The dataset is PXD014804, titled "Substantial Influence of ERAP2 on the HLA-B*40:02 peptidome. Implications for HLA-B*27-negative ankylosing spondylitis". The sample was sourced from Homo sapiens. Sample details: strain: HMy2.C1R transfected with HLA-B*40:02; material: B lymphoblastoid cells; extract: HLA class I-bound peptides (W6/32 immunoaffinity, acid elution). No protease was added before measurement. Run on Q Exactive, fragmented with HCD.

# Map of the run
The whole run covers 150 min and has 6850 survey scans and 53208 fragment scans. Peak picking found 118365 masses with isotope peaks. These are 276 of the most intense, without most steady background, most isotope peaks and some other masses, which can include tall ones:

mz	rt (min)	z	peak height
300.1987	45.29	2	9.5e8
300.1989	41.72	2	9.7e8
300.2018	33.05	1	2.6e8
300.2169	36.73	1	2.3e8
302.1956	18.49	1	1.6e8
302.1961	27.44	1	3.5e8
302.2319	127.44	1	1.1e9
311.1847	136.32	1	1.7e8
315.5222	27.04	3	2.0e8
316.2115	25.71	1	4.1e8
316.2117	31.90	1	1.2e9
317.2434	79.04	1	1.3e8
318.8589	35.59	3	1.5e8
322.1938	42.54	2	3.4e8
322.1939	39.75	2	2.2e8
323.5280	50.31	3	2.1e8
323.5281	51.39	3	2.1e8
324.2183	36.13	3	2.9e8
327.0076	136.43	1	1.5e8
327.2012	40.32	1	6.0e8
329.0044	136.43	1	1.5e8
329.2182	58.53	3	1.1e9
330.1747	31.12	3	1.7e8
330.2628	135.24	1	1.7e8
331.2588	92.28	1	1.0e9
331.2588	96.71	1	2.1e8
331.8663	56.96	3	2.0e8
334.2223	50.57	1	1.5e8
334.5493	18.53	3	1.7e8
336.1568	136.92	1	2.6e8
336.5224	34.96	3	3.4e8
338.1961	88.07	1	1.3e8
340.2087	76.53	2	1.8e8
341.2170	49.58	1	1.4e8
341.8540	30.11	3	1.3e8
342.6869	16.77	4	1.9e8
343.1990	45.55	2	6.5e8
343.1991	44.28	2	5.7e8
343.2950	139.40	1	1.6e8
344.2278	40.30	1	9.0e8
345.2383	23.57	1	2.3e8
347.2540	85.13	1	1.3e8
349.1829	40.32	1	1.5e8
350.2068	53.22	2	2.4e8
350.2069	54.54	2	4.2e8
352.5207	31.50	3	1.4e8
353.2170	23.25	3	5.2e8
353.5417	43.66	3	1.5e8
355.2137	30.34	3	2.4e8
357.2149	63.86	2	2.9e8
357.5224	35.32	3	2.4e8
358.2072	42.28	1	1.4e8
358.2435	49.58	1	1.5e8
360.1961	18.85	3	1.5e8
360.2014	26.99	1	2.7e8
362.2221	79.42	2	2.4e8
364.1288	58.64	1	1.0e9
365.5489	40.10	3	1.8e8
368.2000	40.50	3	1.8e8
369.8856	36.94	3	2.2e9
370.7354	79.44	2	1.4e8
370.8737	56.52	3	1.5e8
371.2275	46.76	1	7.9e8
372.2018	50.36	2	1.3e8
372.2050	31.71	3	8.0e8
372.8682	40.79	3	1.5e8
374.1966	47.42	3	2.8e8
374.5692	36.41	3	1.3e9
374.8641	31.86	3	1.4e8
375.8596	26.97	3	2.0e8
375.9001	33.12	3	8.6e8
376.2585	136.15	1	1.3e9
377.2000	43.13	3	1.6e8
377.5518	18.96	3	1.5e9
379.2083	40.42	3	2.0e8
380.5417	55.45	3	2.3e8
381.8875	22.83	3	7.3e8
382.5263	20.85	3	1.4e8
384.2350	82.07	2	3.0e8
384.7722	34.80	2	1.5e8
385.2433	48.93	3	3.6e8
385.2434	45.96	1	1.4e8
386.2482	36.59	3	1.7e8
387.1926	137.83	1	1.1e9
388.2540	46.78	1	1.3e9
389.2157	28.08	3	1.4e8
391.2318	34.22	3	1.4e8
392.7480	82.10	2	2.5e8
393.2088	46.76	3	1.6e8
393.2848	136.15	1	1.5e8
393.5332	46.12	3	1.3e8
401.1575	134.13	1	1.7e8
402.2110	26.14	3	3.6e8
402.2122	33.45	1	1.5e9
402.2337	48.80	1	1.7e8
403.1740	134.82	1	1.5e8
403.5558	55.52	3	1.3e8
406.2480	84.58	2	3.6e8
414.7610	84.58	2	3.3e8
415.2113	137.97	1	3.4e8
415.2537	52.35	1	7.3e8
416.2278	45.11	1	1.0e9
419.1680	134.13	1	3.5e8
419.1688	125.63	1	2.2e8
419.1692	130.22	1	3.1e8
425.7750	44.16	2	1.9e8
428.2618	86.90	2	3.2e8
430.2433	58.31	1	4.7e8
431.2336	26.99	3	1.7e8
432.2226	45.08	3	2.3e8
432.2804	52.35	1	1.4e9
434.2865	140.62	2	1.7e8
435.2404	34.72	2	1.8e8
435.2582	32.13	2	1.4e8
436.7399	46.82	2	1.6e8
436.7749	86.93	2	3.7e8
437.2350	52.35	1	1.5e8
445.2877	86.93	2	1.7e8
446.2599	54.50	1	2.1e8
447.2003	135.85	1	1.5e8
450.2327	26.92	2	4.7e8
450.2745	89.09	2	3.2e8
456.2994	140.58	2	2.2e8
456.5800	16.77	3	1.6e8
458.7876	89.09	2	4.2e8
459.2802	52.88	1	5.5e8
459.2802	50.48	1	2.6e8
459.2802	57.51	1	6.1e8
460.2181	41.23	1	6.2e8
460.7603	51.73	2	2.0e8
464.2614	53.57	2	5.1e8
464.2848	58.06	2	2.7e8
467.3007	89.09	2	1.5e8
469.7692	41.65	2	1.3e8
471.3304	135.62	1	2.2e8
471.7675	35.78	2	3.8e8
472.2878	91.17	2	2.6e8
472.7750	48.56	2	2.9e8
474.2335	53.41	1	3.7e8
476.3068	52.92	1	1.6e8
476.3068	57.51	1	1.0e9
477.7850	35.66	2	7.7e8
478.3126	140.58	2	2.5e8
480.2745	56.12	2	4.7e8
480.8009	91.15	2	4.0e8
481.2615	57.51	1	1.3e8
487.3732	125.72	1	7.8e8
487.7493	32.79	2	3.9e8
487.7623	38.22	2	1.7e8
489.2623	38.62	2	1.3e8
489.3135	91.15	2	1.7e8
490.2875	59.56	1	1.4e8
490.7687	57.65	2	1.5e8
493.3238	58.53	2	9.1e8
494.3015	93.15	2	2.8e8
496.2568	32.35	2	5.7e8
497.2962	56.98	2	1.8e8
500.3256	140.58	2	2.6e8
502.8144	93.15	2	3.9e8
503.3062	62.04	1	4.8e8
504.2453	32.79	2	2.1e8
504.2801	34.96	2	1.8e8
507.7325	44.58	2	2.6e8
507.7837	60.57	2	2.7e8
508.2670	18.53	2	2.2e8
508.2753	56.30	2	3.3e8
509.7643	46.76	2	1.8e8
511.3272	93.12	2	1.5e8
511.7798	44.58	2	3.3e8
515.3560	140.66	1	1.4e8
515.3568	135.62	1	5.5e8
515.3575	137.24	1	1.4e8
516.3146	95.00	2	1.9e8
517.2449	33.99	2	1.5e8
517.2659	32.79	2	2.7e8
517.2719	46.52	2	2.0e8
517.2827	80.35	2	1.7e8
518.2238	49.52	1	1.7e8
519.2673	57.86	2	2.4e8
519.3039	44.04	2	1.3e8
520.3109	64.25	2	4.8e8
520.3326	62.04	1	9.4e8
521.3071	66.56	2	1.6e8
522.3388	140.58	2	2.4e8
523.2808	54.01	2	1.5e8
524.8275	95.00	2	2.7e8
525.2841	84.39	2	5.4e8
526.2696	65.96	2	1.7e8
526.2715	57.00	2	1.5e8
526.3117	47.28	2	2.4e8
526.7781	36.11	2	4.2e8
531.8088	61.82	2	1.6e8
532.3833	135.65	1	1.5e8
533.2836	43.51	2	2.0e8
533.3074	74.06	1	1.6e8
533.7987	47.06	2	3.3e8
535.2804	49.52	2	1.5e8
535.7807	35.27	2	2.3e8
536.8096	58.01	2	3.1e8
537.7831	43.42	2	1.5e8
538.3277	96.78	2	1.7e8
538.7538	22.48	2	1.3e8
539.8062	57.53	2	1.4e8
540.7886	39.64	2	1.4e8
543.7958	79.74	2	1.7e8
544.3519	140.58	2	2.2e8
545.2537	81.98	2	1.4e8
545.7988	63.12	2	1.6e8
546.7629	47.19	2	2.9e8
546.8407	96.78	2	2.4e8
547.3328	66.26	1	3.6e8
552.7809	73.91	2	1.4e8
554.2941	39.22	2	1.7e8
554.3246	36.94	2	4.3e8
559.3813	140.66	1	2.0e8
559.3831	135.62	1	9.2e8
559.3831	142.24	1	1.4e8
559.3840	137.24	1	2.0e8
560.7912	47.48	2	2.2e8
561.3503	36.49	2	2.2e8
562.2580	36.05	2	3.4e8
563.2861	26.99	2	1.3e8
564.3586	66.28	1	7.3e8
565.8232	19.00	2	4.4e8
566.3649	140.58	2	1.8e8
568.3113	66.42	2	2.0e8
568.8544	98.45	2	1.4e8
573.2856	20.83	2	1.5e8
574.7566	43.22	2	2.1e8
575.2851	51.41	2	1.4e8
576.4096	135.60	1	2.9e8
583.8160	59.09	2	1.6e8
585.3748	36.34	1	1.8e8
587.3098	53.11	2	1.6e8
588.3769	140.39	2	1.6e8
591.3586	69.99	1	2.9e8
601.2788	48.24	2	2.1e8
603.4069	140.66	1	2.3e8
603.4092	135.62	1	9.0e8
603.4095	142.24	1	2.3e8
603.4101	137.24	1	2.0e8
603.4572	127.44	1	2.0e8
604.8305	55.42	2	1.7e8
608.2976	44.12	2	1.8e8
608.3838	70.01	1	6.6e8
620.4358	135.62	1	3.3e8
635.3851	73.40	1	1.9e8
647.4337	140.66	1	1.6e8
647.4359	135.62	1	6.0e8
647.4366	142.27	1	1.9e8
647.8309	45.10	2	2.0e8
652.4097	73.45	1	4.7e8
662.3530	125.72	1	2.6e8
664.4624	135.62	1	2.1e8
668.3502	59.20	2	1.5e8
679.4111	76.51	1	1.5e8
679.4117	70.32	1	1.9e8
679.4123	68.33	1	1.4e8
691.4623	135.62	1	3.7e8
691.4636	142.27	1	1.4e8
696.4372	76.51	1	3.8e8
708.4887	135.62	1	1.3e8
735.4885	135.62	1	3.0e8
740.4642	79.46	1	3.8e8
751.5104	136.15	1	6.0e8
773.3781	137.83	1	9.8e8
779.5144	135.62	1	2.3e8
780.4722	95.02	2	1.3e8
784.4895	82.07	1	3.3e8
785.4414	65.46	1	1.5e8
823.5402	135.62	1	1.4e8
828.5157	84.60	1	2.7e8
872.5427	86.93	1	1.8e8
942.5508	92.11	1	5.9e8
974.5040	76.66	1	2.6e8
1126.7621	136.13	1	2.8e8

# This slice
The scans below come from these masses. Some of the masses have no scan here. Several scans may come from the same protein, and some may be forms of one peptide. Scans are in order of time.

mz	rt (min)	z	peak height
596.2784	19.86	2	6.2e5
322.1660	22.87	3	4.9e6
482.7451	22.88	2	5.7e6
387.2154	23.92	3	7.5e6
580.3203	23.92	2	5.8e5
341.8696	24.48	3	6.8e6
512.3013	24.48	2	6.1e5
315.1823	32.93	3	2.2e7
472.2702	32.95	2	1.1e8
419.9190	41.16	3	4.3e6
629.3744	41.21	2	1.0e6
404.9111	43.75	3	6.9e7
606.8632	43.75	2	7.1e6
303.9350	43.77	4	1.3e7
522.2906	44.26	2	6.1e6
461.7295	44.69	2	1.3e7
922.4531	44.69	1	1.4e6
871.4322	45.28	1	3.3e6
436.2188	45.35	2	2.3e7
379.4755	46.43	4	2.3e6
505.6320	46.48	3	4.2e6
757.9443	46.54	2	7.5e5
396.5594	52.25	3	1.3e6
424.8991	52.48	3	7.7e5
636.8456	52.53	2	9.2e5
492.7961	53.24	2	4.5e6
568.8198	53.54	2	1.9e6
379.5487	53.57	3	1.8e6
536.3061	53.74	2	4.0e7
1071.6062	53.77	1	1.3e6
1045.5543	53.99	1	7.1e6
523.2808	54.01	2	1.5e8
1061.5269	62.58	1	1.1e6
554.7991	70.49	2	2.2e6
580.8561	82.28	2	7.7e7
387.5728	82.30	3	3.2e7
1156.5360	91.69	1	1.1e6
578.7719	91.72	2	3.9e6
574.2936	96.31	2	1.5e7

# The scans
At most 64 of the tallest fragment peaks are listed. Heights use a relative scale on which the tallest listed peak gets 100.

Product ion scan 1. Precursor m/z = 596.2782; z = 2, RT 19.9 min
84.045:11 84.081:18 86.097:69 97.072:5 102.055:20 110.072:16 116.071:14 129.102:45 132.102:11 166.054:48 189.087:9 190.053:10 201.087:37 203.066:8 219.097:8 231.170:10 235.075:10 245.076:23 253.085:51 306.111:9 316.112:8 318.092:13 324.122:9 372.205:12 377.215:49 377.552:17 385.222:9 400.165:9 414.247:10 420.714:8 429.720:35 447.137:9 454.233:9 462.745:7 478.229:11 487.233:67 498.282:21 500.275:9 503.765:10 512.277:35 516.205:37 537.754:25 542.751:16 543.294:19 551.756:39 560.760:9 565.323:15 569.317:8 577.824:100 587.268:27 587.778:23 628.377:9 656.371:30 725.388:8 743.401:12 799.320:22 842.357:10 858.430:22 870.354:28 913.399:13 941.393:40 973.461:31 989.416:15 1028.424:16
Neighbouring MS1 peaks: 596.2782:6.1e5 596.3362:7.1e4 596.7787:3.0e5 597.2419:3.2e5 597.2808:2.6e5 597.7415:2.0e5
Shortlist:
1. REKEISDDEA (confident, 99%)
Assigned peaks: 84.045 = imm(E-H2O); 84.081 = imm(K-NH3); 86.097 = imm(L/I); 102.055 = imm(E); 201.087 = y2-H2O; 219.097 = y2; 316.112 = y3-H2O; 318.092 = internal-SDD; 372.205 = b6++; 414.247 = b3; 420.714 = b7-H2O++; 429.720 = b7++; 447.137 = internal-SDDE; 478.229 = b8-H2O++; 487.233 = b8++; 500.275 = internal-EKEI; 542.751 = b9-H2O++; 543.294 = b4; 551.756 = b9++; 587.268 = p-H2O++; 628.377 = a5; 656.371 = b5; 725.388 = b6-H2O; 743.401 = b6; 858.430 = b7; 973.461 = b8
Looks chimeric with: REDDPGEAASM[Oxidation] [z=2] - 166.054 = y1; 253.085 = y2; 324.122 = y3; 516.205 = b4; 799.320 = b7; 870.354 = b8; 941.393 = b9; 1028.424 = b10

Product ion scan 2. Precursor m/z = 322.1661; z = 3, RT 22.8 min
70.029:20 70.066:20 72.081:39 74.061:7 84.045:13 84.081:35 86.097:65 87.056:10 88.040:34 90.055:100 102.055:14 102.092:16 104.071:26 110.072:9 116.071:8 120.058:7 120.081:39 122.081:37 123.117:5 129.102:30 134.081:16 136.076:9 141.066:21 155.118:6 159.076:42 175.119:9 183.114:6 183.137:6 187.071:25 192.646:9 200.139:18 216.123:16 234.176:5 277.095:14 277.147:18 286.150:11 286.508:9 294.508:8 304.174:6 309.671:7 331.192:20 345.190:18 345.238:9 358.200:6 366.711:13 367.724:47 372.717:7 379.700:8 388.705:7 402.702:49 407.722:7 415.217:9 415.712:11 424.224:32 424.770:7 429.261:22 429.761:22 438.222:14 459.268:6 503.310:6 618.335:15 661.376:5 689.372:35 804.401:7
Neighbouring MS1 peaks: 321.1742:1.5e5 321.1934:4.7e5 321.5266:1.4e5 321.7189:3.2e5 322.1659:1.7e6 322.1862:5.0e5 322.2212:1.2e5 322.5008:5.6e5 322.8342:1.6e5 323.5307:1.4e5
Shortlist:
1. GEKRFADAA (confident, 98%)
Assigned peaks: 84.045 = imm(E-H2O); 84.081 = imm(K-NH3); 88.040 = imm(D); 90.055 = y1; 102.055 = imm(E); 120.081 = imm(F); 159.076 = a2; 187.071 = b2; 309.671 = b5++; 345.190 = b6++; 402.702 = b7++; 438.222 = b8++; 503.310 = internal-KRFA; 618.335 = b5; 661.376 = a6; 689.372 = b6; 804.401 = b7

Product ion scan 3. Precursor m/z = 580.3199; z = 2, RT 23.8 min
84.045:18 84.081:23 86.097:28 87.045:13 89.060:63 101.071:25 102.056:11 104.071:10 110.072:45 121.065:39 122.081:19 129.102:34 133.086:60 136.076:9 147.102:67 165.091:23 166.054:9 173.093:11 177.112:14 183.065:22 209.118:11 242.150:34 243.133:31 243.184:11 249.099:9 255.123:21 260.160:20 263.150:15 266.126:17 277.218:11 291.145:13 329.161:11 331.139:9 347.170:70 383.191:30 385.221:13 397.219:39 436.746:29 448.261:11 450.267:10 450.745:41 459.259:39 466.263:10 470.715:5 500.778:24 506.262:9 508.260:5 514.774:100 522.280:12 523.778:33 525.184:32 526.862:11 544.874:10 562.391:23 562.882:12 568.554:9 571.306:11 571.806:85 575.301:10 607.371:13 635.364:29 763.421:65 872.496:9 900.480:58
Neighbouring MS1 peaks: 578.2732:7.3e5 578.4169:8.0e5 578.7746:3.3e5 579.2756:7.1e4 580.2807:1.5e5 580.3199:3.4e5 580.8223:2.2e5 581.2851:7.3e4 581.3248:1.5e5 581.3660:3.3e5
Shortlist:
1. VERHIQHQL (confident, 99%)
Assigned peaks: 84.045 = imm(E-H2O); 86.097 = imm(L/I); 101.071 = imm(Q); 102.056 = imm(E); 110.072 = imm(H); 242.150 = y2-H2O; 243.133 = y2-NH3; 260.160 = y2; 385.221 = b3; 397.219 = y3; 450.745 = b7++; 466.263 = y7++; 506.262 = b8-NH3++; 514.774 = b8++; 522.280 = b4; 571.806 = p-NH3++; 607.371 = a5; 635.364 = b5; 763.421 = b6; 900.480 = b7

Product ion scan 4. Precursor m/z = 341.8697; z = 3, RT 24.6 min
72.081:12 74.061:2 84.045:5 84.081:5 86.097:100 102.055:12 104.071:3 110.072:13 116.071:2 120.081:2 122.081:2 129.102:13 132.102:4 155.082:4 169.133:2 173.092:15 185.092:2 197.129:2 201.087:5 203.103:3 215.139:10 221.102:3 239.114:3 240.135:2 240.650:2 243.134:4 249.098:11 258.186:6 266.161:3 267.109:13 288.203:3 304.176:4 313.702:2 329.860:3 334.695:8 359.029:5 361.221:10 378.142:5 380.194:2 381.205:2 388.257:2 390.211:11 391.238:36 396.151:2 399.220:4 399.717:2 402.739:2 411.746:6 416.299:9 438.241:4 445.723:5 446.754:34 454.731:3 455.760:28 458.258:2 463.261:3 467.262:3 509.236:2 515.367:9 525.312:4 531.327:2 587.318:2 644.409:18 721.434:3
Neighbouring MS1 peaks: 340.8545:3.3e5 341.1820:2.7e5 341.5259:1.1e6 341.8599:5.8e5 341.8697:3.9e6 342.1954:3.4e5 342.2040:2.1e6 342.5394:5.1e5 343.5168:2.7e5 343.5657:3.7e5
Shortlist:
1. LEHEVKRL (confident, 99%)
Assigned peaks: 72.081 = imm(V); 84.045 = imm(E-H2O); 84.081 = imm(K-NH3); 86.097 = imm(L/I); 102.055 = imm(E); 110.072 = imm(H); 132.102 = y1; 215.139 = a2; 239.114 = internal-EH-CO; 243.134 = b2; 249.098 = internal-EH-H2O; 258.186 = y4++; 267.109 = internal-EH; 288.203 = y2; 304.176 = y7+++; 313.702 = y5-H2O++; 378.142 = internal-EHE-H2O; 380.194 = b3; 391.238 = y6++; 396.151 = internal-EHE; 416.299 = y3; 438.241 = b7-NH3++; 446.754 = b7++; 455.760 = y7++; 509.236 = b4; 515.367 = y4; 644.409 = y5

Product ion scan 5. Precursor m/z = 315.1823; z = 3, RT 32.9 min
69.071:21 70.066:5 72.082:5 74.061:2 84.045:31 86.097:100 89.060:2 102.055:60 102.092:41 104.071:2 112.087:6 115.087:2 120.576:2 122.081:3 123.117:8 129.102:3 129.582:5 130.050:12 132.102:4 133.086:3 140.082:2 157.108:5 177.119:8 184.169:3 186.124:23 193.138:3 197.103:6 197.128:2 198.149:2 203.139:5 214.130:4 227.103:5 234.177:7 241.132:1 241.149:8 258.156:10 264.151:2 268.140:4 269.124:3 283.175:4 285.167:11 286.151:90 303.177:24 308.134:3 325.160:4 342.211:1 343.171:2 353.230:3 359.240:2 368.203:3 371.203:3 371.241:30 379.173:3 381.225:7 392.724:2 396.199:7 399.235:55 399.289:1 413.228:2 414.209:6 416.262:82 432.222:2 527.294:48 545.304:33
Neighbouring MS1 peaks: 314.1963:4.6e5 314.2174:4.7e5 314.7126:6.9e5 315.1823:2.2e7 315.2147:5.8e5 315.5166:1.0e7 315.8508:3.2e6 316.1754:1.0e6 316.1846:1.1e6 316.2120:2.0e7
Shortlist:
1. REIEGRAI (confident, 99%)
Assigned peaks: 84.045 = imm(E-H2O); 86.097 = imm(L/I); 102.055 = imm(E); 112.087 = imm(R-NH3); 132.102 = y1; 203.139 = y2; 214.130 = internal-GR; 258.156 = a2; 264.151 = y5-H2O++; 268.140 = b2-H2O; 269.124 = b2-NH3; 285.167 = internal-GRA; 286.151 = b2; 325.160 = internal-EGR-H2O; 342.211 = y3-NH3; 343.171 = internal-EGR; 359.240 = y3; 371.203 = b6++; 371.241 = a3; 381.225 = b3-H2O; 399.235 = b3; 414.209 = internal-EGRA; 416.262 = y4; 527.294 = y5-H2O; 545.304 = y5

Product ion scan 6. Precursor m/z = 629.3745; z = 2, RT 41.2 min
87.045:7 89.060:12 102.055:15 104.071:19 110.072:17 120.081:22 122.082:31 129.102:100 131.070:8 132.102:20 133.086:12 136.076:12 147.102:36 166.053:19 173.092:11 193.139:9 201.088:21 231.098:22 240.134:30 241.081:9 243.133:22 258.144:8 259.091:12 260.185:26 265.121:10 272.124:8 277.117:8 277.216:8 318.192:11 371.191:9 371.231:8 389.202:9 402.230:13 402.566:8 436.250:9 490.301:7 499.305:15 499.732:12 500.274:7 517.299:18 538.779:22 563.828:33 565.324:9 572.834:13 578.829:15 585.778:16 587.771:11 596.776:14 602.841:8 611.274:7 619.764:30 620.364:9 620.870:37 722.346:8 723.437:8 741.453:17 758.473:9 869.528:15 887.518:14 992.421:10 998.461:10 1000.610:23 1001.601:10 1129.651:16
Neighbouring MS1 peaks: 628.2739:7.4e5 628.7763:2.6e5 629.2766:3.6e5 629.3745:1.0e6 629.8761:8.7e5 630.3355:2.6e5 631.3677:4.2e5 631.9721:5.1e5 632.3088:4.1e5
Shortlist:
1. KELEKIKQEL (confident, 99%)
Assigned peaks: 102.055 = imm(E); 132.102 = y1; 240.134 = b2-H2O; 243.133 = y2-H2O; 258.144 = b2; 371.191 = y3-H2O; 371.231 = b3; 389.202 = y3; 490.301 = b8-H2O++; 499.305 = b8++; 500.274 = b4; 517.299 = y4; 563.828 = b9++; 565.324 = y9++; 620.364 = p-H2O++; 620.870 = p-NH3++; 723.437 = b6-H2O; 741.453 = b6; 758.473 = y6; 887.518 = y7; 1000.610 = y8; 1129.651 = y9

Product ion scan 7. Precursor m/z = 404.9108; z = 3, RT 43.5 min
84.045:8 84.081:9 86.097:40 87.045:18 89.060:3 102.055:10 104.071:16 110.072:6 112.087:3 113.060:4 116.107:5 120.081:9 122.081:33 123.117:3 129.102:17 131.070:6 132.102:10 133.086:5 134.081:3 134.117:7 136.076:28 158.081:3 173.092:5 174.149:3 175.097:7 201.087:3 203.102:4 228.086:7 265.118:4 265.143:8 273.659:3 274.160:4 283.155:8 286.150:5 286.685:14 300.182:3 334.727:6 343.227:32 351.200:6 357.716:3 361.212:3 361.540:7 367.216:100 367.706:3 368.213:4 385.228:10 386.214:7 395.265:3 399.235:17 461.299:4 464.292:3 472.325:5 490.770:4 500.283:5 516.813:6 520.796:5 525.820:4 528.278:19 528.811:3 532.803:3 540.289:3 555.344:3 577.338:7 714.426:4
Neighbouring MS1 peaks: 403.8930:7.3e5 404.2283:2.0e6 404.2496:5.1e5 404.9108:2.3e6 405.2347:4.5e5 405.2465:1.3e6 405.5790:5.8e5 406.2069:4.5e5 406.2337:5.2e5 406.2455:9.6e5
Compared with scan 5, the neutral mass is about 269.19 Da heavier. The peaks in common include scan 5's b2, b3 and y1. Shifted by that mass: scan 5's y2 to 472.325 (y4 here).
Shortlist:
1. REIEGRAIRL (confident, 99%)
Assigned peaks: 84.045 = imm(E-H2O); 86.097 = imm(L/I); 102.055 = imm(E); 112.087 = imm(R-NH3); 132.102 = y1; 286.150 = b2; 343.227 = y6++; 399.235 = b3; 464.292 = y8++; 472.325 = y4; 500.283 = a4; 528.278 = b4; 528.811 = y9++; 532.803 = b9-NH3++

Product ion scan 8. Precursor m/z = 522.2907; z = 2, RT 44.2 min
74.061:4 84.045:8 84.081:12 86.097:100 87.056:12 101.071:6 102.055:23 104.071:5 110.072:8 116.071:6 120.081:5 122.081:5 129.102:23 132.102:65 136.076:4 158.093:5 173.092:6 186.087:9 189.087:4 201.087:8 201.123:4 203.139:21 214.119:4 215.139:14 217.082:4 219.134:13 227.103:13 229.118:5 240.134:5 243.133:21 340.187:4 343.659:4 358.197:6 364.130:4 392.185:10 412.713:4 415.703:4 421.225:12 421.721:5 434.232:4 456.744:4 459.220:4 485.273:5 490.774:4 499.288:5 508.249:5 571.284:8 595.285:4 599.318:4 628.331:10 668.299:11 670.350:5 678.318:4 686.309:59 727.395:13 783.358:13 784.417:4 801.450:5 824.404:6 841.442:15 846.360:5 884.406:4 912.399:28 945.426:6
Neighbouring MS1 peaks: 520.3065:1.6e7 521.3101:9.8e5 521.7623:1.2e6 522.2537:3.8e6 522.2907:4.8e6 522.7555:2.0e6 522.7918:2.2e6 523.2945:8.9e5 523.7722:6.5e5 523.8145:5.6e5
Shortlist:
1. LEKGAEVNAL (confident, 99%)
Assigned peaks: 84.045 = imm(E-H2O); 84.081 = imm(K-NH3); 86.097 = imm(L/I); 87.056 = imm(N); 102.055 = imm(E); 132.102 = y1; 158.093 = internal-NA-CO; 173.092 = internal-AE-CO; 186.087 = internal-NA; 201.087 = internal-AE; 201.123 = internal-EV-CO; 203.139 = y2; 214.119 = internal-VN; 215.139 = a2; 229.118 = internal-EV; 243.133 = b2; 412.713 = b8-NH3++; 421.225 = b8++; 456.744 = b9++; 499.288 = b5; 628.331 = b6; 727.395 = b7; 784.417 = y8-NH3; 801.450 = y8; 841.442 = b8

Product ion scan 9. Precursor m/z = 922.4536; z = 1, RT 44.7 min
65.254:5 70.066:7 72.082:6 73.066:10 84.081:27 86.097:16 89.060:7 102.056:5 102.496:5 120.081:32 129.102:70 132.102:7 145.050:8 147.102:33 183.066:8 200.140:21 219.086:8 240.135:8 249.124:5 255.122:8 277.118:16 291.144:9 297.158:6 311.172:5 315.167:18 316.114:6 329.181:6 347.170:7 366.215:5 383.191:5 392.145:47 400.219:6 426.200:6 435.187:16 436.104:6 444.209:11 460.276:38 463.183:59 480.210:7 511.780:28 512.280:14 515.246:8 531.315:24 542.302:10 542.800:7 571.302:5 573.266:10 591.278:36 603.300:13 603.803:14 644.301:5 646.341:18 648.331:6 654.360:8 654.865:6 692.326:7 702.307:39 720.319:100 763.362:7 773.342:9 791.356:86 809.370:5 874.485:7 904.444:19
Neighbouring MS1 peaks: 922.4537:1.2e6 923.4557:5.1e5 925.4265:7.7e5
Shortlist:
1. FEDAKEAL (confident, 99%)
Assigned peaks: 84.081 = imm(K-NH3); 86.097 = imm(L/I); 102.056 = imm(E); 120.081 = imm(F); 132.102 = y1; 200.140 = internal-AK; 249.124 = a2; 277.118 = b2; 311.172 = internal-AKE-H2O; 315.167 = internal-DAK; 316.114 = internal-EDA; 329.181 = internal-AKE; 392.145 = b3; 400.219 = internal-AKEA; 435.187 = a4; 444.209 = internal-EDAK; 460.276 = y4; 463.183 = b4; 531.315 = y5; 573.266 = b5-H2O; 591.278 = b5; 646.341 = y6; 692.326 = a6; 702.307 = b6-H2O; 720.319 = b6; 763.362 = a7; 773.342 = b7-H2O; 791.356 = b7; 904.444 = p-H2O

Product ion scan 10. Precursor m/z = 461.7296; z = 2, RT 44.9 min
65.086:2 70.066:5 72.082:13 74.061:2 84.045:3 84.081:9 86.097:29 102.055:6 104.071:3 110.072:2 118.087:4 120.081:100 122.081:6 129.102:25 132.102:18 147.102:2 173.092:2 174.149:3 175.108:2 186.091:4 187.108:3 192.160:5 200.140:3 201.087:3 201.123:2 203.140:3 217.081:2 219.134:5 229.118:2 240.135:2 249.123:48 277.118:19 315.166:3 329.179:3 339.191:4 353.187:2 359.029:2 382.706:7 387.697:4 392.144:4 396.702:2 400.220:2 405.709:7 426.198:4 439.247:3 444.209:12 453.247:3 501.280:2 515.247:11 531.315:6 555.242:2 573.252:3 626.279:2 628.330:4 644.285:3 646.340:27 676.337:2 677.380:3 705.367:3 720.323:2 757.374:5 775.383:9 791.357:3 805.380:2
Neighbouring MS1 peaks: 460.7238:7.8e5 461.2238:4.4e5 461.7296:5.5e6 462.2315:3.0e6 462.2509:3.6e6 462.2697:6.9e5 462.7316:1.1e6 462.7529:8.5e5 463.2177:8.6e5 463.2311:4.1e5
The same neutral mass as scan 9, at another charge and at about the same time. Recurring here: scan 9's b2, b3, b6, b7, y1, y5 and y6.
Shortlist:
1. FEDAKEAL (confident, 99%)
Assigned peaks: 84.045 = imm(E-H2O); 84.081 = imm(K-NH3); 86.097 = imm(L/I); 102.055 = imm(E); 120.081 = imm(F); 132.102 = y1; 173.092 = internal-EA-CO; 200.140 = internal-AK; 201.087 = internal-EA; 203.140 = y2; 249.123 = a2; 277.118 = b2; 315.166 = internal-DAK; 329.179 = internal-AKE; 392.144 = b3; 400.220 = internal-AKEA; 444.209 = internal-EDAK; 531.315 = y5; 628.330 = y6-H2O; 646.340 = y6; 720.323 = b6; 757.374 = y7-H2O; 775.383 = y7; 791.357 = b7

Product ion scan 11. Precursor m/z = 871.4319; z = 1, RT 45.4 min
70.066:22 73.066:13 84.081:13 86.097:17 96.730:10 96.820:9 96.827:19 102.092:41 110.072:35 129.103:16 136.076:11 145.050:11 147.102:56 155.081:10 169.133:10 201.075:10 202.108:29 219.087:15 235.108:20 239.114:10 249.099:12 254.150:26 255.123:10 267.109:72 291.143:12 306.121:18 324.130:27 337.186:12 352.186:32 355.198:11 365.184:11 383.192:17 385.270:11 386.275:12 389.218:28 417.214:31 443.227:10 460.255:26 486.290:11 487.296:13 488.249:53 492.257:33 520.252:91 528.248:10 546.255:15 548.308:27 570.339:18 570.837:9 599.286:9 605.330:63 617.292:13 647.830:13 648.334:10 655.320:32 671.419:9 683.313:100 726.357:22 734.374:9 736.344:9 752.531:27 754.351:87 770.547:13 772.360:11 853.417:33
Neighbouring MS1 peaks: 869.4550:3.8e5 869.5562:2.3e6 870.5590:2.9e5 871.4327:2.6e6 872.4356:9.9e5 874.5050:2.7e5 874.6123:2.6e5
Shortlist:
1. HEGPVYAV (confident, 99%)
Assigned peaks: 70.066 = imm(P); 110.072 = imm(H); 136.076 = imm(Y); 155.081 = internal-GP; 235.108 = internal-YA; 239.114 = a2; 254.150 = internal-GPV; 267.109 = b2; 324.130 = b3; 352.186 = y3; 383.192 = internal-EGPV; 417.214 = internal-GPVY; 492.257 = a5; 520.252 = b5; 548.308 = y5; 605.330 = y6; 655.320 = a6; 683.313 = b6; 726.357 = a7; 734.374 = y7; 736.344 = b7-H2O; 754.351 = b7; 853.417 = p-H2O

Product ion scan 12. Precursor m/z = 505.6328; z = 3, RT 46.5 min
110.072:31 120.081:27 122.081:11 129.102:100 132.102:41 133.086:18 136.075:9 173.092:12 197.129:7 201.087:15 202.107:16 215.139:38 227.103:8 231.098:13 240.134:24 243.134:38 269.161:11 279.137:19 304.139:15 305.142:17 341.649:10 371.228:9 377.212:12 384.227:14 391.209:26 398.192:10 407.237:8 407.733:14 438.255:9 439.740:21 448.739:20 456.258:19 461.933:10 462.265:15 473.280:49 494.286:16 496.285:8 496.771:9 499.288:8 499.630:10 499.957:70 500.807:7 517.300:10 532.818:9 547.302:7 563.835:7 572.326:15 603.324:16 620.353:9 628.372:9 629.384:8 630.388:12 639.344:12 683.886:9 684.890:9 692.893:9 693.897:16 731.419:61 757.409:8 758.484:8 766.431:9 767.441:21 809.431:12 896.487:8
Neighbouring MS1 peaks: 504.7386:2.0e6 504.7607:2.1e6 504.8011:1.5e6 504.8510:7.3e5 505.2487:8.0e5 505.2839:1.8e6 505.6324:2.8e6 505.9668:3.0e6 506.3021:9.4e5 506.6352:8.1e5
Compared with scan 6, this peptide measures about 257.14 Da heavier. Shared peaks include scan 6's y1, y4 and y6. Moved by the same mass, divided by the ion's charge: scan 6's b3 to 628.372 (b5 here), b4 to 757.409 (b6 here), y9++ to 693.897 (y11++ here).
Shortlist:
1. KEKELEKIKQEL (confident, 99%)
Assigned peaks: 132.102 = y1; 240.134 = b2-H2O; 243.134 = y2-H2O; 371.228 = y6-NH3++; 499.288 = y4-H2O; 499.630 = p-H2O+++; 499.957 = p-NH3+++; 500.807 = y8++; 517.300 = y4; 563.835 = b9++; 628.372 = b5; 629.384 = y10++; 630.388 = y5; 683.886 = b11-NH3++; 684.890 = y11-H2O++; 693.897 = y11++; 757.409 = b6; 758.484 = y6

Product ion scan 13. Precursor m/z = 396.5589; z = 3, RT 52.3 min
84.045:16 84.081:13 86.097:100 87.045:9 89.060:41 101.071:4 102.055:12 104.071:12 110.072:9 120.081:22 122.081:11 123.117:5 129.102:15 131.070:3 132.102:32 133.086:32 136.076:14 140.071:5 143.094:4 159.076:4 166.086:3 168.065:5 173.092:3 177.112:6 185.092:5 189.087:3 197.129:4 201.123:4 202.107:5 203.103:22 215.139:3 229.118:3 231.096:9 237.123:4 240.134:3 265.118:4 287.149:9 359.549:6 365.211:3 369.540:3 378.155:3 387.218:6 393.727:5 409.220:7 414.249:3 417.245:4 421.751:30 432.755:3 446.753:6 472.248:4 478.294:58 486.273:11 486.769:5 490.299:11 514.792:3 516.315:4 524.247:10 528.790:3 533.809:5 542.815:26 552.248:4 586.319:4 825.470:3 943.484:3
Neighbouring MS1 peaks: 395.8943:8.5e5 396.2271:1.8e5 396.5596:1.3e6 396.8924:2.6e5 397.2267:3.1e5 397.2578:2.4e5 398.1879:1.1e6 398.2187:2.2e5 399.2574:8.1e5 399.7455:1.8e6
Shortlist:
1. TSVREAAVELL (possible, 55%)
2. REKATEVELL (unlikely, 5%)
More than one sequence is compatible with the scan.
Assigned peaks for the leading candidate: 84.045 = imm(E-H2O); 86.097 = imm(L/I); 102.055 = imm(E); 132.102 = y1; 189.087 = b2; 287.149 = b5++; 472.248 = b9++; 528.790 = b10++; 943.484 = b9

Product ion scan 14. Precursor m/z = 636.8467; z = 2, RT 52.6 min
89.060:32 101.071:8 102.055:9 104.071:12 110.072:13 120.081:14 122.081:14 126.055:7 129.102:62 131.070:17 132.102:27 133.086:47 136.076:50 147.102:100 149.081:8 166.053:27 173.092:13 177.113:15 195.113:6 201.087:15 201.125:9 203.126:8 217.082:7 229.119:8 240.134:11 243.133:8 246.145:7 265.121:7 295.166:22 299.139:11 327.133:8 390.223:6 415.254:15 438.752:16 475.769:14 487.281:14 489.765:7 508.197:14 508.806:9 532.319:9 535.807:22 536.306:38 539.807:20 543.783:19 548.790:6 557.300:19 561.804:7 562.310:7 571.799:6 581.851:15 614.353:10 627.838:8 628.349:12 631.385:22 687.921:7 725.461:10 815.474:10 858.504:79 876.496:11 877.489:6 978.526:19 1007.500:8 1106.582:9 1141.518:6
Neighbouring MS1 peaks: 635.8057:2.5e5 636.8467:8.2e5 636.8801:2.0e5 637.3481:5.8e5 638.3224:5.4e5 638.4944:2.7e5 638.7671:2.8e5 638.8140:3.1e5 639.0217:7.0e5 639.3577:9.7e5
Shortlist:
1. KETQKSIYYI (probable, 90%)
Assigned peaks: 101.071 = imm(Q); 102.055 = imm(E); 132.102 = y1; 136.076 = imm(Y); 240.134 = b2-H2O; 295.166 = y2; 489.765 = b8++; 627.838 = p-H2O++; 978.526 = b8

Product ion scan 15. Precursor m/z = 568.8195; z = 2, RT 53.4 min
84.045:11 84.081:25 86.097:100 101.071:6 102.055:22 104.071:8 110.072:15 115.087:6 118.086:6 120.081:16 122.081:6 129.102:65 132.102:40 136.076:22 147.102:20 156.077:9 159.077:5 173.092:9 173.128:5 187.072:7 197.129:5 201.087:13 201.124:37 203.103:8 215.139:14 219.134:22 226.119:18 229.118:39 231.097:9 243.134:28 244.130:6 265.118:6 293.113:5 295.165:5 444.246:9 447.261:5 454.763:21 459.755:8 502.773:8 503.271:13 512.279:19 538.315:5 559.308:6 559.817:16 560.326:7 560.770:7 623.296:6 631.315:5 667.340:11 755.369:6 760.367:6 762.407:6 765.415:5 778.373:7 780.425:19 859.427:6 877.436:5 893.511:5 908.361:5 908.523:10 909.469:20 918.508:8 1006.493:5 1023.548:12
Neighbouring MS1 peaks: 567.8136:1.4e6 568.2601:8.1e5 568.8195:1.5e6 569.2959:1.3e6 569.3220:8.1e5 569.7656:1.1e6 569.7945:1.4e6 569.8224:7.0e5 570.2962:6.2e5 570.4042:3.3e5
Shortlist:
1. LDKIRYESL (confident, 99%)
Assigned peaks: 84.045 = imm(E-H2O); 84.081 = imm(K-NH3); 86.097 = imm(L/I); 102.055 = imm(E); 132.102 = y1; 136.076 = imm(Y); 201.124 = a2; 219.134 = y2; 229.118 = b2; 244.130 = internal-DK; 265.118 = internal-YE-CO; 293.113 = internal-YE; 454.763 = y7++; 459.755 = b7++; 503.271 = b8++; 512.279 = y8++; 559.817 = p-H2O++; 667.340 = y5; 780.425 = y6; 908.523 = y7; 918.508 = b7; 1023.548 = y8

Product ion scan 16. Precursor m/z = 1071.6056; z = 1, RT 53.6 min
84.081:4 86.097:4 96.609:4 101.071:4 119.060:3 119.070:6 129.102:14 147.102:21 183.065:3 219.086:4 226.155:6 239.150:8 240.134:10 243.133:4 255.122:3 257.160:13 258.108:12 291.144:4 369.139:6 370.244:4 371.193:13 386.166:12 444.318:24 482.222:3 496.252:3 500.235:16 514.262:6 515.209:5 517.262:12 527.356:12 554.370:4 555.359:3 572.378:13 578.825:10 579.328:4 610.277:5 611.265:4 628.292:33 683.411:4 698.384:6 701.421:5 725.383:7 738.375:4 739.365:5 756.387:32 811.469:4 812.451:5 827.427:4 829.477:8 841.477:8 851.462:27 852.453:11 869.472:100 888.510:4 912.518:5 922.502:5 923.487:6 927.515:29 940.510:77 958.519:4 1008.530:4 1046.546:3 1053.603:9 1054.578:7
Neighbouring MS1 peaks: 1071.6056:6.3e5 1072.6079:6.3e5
Shortlist:
1. IEQEQKLAL (confident, 99%)
Assigned peaks: 84.081 = imm(K-NH3); 86.097 = imm(L/I); 101.071 = imm(Q); 243.133 = b2; 257.160 = internal-QK; 258.108 = internal-EQ; 370.244 = internal-QKL; 371.193 = b3; 386.166 = internal-QEQ; 444.318 = y4; 482.222 = b4-H2O; 500.235 = b4; 514.262 = internal-QEQK; 515.209 = internal-EQEQ; 572.378 = y5; 610.277 = b5-H2O; 611.265 = b5-NH3; 628.292 = b5; 683.411 = y6-H2O; 701.421 = y6; 738.375 = b6-H2O; 739.365 = b6-NH3; 756.387 = b6; 811.469 = y7-H2O; 812.451 = y7-NH3; 829.477 = y7; 841.477 = a7; 851.462 = b7-H2O; 852.453 = b7-NH3; 869.472 = b7; 912.518 = a8; 922.502 = b8-H2O; 923.487 = b8-NH3; 940.510 = b8; 958.519 = y8; 1054.578 = p-NH3

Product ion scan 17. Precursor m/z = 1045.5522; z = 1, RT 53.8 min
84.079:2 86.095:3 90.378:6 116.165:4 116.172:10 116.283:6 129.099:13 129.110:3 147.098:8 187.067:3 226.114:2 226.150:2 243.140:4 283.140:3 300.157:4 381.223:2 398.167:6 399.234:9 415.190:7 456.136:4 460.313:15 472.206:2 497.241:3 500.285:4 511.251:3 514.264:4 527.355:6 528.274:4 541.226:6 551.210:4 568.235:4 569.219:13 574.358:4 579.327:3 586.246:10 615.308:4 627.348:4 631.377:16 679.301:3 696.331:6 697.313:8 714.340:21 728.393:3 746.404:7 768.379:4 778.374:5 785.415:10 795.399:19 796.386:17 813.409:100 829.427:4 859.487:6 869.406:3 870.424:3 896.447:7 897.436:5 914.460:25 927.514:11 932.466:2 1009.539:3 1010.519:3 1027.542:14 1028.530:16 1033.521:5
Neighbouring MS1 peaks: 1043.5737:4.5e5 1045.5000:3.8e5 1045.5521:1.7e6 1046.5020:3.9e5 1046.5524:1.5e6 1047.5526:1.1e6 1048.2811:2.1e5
Shortlist:
1. GEIDGNKVTL (confident, 99%)
Assigned peaks: 86.095 = imm(L/I); 300.157 = b3; 399.234 = internal-GNKV; 460.313 = y4; 472.206 = b5; 568.235 = b6-H2O; 569.219 = b6-NH3; 574.358 = y5; 586.246 = b6; 631.377 = y6; 696.331 = b7-H2O; 697.313 = b7-NH3; 714.340 = b7; 728.393 = y7-H2O; 746.404 = y7; 785.415 = a8; 795.399 = b8-H2O; 796.386 = b8-NH3; 813.409 = b8; 859.487 = y8; 896.447 = b9-H2O; 897.436 = b9-NH3; 914.460 = b9; 1027.542 = p-H2O; 1028.530 = p-NH3

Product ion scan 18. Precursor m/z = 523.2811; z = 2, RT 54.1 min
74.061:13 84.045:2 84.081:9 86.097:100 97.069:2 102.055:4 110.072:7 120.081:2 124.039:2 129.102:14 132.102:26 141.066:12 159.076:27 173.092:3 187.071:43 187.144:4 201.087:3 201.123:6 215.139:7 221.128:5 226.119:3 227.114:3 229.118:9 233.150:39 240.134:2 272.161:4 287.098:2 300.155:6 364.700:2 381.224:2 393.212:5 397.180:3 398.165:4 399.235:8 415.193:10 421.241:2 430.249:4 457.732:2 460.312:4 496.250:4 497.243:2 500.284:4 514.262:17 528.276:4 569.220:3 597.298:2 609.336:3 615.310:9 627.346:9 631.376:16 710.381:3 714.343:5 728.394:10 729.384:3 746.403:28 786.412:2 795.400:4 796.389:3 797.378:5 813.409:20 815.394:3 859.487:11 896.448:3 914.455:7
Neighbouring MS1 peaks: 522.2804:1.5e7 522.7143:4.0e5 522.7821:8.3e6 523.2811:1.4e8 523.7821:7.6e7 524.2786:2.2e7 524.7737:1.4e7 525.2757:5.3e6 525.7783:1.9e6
The same neutral mass as scan 17, at another charge and at about the same time. Recurring here: scan 17's b3, b7, b8, b9, y4, y6, y7 and y8.
Shortlist:
1. GEIDGNKVTL (confident, 99%)
Assigned peaks: 74.061 = imm(T); 84.045 = imm(E-H2O); 84.081 = imm(K-NH3); 86.097 = imm(L/I); 102.055 = imm(E); 132.102 = y1; 159.076 = a2; 187.071 = b2; 201.123 = internal-VT; 215.139 = y2-H2O; 229.118 = internal-ID; 233.150 = y2; 272.161 = a3; 287.098 = internal-DGN; 300.155 = b3; 364.700 = y7-H2O++; 399.235 = internal-GNKV; 415.193 = internal-DGNK; 421.241 = y8-H2O++; 430.249 = y8++; 457.732 = b9++; 460.312 = y4; 569.220 = b6-NH3; 631.376 = y6; 714.343 = b7; 728.394 = y7-H2O; 729.384 = y7-NH3; 746.403 = y7; 795.400 = b8-H2O; 796.389 = b8-NH3; 813.409 = b8; 859.487 = y8; 896.448 = b9-H2O; 914.455 = b9

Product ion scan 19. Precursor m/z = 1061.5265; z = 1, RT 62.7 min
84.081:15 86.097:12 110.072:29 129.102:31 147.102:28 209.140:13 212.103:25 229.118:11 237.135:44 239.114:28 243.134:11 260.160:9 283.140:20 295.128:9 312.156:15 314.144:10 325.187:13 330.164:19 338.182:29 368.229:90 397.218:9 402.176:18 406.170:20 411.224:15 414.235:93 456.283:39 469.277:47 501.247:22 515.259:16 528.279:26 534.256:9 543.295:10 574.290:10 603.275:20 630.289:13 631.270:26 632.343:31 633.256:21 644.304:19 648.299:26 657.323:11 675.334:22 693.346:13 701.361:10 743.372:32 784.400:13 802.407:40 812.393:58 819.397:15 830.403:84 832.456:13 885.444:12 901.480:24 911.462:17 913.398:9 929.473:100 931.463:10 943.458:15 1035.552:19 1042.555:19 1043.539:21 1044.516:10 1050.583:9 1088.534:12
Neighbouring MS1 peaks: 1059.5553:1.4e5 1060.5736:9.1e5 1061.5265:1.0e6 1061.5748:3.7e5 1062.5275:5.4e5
Shortlist:
1. LEYGANPNAL (probable, 90%)
Assigned peaks: 86.097 = imm(L/I); 243.134 = b2; 414.235 = y4; 528.279 = y5; 534.256 = b5; 630.289 = b6-H2O; 631.270 = b6-NH3; 648.299 = b6; 819.397 = y8; 913.398 = b9-NH3

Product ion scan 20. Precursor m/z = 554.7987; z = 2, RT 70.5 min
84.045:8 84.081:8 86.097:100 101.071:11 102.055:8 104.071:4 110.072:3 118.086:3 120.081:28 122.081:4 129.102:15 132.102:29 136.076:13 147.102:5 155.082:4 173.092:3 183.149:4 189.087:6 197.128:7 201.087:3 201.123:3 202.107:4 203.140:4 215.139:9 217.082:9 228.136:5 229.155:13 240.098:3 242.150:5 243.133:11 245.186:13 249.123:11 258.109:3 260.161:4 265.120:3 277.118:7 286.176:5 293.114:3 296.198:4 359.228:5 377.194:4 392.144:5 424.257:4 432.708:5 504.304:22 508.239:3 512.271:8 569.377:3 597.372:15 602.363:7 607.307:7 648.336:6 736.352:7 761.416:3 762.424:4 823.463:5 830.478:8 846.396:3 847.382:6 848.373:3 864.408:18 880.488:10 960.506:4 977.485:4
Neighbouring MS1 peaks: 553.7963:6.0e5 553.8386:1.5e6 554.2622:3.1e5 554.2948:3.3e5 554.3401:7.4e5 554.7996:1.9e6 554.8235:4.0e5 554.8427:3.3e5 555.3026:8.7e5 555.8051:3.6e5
Shortlist:
1. SEKYVEQLL (confident, 99%)
Assigned peaks: 84.045 = imm(E-H2O); 84.081 = imm(K-NH3); 86.097 = imm(L/I); 101.071 = imm(Q); 102.055 = imm(E); 132.102 = y1; 136.076 = imm(Y); 189.087 = a2; 217.082 = b2; 240.098 = internal-EQ-H2O; 242.150 = internal-QL; 245.186 = y2; 258.109 = internal-EQ; 432.708 = b7++; 508.239 = b4; 607.307 = b5; 736.352 = b6; 846.396 = b7-H2O; 847.382 = b7-NH3; 864.408 = b7; 977.485 = b8

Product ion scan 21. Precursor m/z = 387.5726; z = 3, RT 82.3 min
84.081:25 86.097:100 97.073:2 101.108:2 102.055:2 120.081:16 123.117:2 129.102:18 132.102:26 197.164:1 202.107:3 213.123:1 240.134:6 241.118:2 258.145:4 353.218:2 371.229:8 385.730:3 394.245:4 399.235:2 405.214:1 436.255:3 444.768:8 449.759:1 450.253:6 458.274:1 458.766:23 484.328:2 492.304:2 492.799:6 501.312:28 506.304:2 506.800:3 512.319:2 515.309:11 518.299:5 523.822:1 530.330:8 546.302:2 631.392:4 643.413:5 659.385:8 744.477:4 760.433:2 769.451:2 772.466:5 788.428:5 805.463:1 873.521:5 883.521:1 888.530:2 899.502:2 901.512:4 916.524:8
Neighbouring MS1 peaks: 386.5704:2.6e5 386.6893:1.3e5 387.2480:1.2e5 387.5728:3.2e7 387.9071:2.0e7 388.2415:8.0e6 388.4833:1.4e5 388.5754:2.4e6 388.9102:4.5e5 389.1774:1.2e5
Shortlist:
1. KEIFLRELI (confident, 99%)
Assigned peaks: 84.081 = imm(K-NH3); 86.097 = imm(L/I); 101.108 = a1; 102.055 = imm(E); 120.081 = imm(F); 132.102 = y1; 240.134 = b2-H2O; 241.118 = b2-NH3; 258.145 = b2; 353.218 = b3-H2O; 371.229 = b3; 385.730 = b6-NH3++; 394.245 = b6++; 399.235 = internal-LRE; 449.759 = b7-H2O++; 450.253 = b7-NH3++; 458.766 = b7++; 506.304 = b8-H2O++; 506.800 = b8-NH3++; 512.319 = y4-H2O; 515.309 = b8++; 518.299 = b4; 530.330 = y4; 546.302 = internal-FLRE; 643.413 = y5; 772.466 = y6-H2O; 888.530 = a7; 899.502 = b7-NH3; 916.524 = b7

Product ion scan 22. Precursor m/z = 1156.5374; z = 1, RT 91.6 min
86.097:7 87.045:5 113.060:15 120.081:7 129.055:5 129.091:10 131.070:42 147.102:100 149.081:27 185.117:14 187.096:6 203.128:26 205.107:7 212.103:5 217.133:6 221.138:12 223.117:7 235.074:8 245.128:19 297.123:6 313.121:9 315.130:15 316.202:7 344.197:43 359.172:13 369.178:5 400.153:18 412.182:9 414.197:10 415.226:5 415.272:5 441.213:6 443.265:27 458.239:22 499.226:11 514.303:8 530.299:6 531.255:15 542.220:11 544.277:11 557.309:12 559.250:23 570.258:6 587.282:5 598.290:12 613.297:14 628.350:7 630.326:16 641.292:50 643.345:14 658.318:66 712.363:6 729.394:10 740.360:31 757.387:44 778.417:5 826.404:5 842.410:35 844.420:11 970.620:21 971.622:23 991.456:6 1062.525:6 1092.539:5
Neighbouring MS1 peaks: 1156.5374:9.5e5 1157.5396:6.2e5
Shortlist:
1. AENPFVVSM[Oxidation]F (probable, 85%)
2. AENPFVVSMY (unlikely, 15%)
More than one sequence is compatible with the scan.
Assigned peaks for the leading candidate: 120.081 = imm(F); 313.121 = y2; 315.130 = b3; 344.197 = internal-PFV; 359.172 = internal-NPF; 400.153 = y3; 412.182 = b4; 443.265 = internal-PFVV; 458.239 = internal-NPFV; 499.226 = y4; 530.299 = internal-PFVVS; 531.255 = a5; 542.220 = b5-NH3; 559.250 = b5; 598.290 = y5; 630.326 = a6; 641.292 = b6-NH3; 658.318 = b6; 729.394 = a7; 740.360 = b7-NH3; 757.387 = b7; 778.417 = y7-CH4SO; 826.404 = b8-H2O; 842.410 = y7; 844.420 = b8; 991.456 = b9; 1092.539 = p-CH4SO

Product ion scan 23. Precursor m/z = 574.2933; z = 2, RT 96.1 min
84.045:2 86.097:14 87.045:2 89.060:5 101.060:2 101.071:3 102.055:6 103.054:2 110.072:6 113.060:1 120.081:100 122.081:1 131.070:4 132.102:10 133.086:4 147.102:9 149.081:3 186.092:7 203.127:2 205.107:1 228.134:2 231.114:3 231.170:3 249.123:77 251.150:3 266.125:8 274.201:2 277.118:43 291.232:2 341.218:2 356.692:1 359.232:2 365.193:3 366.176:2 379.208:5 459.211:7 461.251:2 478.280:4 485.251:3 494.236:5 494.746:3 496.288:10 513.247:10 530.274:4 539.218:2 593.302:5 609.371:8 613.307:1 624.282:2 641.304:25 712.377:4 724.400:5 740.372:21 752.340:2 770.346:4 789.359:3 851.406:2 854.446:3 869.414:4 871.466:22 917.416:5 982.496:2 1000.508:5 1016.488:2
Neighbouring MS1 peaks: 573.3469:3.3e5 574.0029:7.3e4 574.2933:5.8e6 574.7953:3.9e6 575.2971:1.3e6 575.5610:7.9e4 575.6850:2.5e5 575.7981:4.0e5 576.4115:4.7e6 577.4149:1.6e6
Shortlist:
1. FEFDIHQVI (confident, 99%)
Assigned peaks: 84.045 = imm(E-H2O); 86.097 = imm(L/I); 101.071 = imm(Q); 102.055 = imm(E); 110.072 = imm(H); 120.081 = imm(F); 132.102 = y1; 228.134 = internal-QV; 231.170 = y2; 249.123 = a2; 251.150 = internal-IH; 266.125 = internal-HQ; 277.118 = b2; 341.218 = y3-H2O; 359.232 = y3; 365.193 = internal-HQV; 366.176 = internal-DIH; 379.208 = internal-IHQ; 459.211 = b7++; 478.280 = y4-H2O; 494.236 = internal-DIHQ; 496.288 = y4; 513.247 = internal-FDIH; 539.218 = b4; 609.371 = y5; 724.400 = y6; 789.359 = b6; 854.446 = y7-NH3; 871.466 = y7; 917.416 = b7; 982.496 = y8-H2O; 1000.508 = y8; 1016.488 = b8

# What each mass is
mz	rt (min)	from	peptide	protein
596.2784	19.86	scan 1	REKEISDDEA	HSP90AB1
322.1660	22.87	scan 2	GEKRFADAA	NUP85
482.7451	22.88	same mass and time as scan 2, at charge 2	GEKRFADAA	NUP85
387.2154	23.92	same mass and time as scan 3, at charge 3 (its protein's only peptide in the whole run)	VERHIQHQL	KANSL1 (rests on one peptide)
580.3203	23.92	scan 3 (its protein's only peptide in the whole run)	VERHIQHQL	KANSL1 (rests on one peptide)
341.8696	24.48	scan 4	LEHEVKRL	RAB11FIP4
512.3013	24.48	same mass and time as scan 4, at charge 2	LEHEVKRL	RAB11FIP4
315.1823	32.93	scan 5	REIEGRAI	NCL
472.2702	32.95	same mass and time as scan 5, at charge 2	REIEGRAI	NCL
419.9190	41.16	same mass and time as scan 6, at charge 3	KELEKIKQEL	PRRC2B
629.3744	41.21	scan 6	KELEKIKQEL	PRRC2B
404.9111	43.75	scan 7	REIEGRAIRL	NCL
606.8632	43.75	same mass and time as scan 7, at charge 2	REIEGRAIRL	NCL
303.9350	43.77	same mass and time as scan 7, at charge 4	REIEGRAIRL	NCL
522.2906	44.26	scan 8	LEKGAEVNAL	ASB8
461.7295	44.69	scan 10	FEDAKEAL	NCL
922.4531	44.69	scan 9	FEDAKEAL	NCL
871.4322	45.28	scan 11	HEGPVYAV	ELP2
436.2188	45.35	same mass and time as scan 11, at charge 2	HEGPVYAV	ELP2
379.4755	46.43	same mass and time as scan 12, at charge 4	KEKELEKIKQEL	PRRC2B
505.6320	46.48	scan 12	KEKELEKIKQEL	PRRC2B
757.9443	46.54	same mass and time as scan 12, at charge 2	KEKELEKIKQEL	PRRC2B
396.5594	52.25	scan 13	TSVREAAVELL (uncertain)	-
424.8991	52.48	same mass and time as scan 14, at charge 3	KETQKSIYYI	HSP90AB1
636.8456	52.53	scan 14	KETQKSIYYI	HSP90AB1
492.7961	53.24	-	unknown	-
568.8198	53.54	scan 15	LDKIRYESL	HSP90AB1 (or a close relative)
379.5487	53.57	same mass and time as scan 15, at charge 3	LDKIRYESL	HSP90AB1 (or a close relative)
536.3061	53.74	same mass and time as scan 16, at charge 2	IEQEQKLAL	ACTR2
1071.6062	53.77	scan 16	IEQEQKLAL	ACTR2
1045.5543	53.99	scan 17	GEIDGNKVTL	NCL
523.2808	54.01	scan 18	GEIDGNKVTL	NCL
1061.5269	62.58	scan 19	LEYGANPNAL	ASB8
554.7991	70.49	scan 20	SEKYVEQLL	CUL5
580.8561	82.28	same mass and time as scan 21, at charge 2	KEIFLRELI	HSP90AB1 (or a close relative)
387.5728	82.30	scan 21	KEIFLRELI	HSP90AB1 (or a close relative)
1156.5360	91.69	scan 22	AENPFVVSM[Oxidation]F	MAST3 (or a close relative)
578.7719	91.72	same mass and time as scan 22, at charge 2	AENPFVVSM[Oxidation]F	MAST3 (or a close relative)
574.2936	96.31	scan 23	FEFDIHQVI	NUP85

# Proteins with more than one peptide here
- Scans 1, 14, 15 and 21: 4 peptides of Heat shock protein HSP 90-beta (HSP90AB1, P08238). These scans cover residues 36-44, 51-59, 221-230 and 477-486 of its 724 residues. 2 of the peptides could also come from a close relative.
- Scans 2 and 23: 2 peptides of Nuclear pore complex protein Nup85 (NUP85, Q9BW27). These scans cover residues 353-361 and 549-557 of its 656 residues.
- Scans 5, 7, 9, 10, 17 and 18: 4 peptides of Nucleolin (NCL, P19338). These scans cover residues 533-540, 546-555 and 633-642 of its 710 residues.
- Scans 6 and 12: 2 peptides of Protein PRRC2B (PRRC2B, Q5JSZ5). These scans cover residues 955-966 of its 2229 residues.
- Scans 8 and 19: 2 peptides of Ankyrin repeat and SOCS box protein 8 (ASB8, Q9H765). These scans cover residues 73-82 and 105-114 of its 288 residues.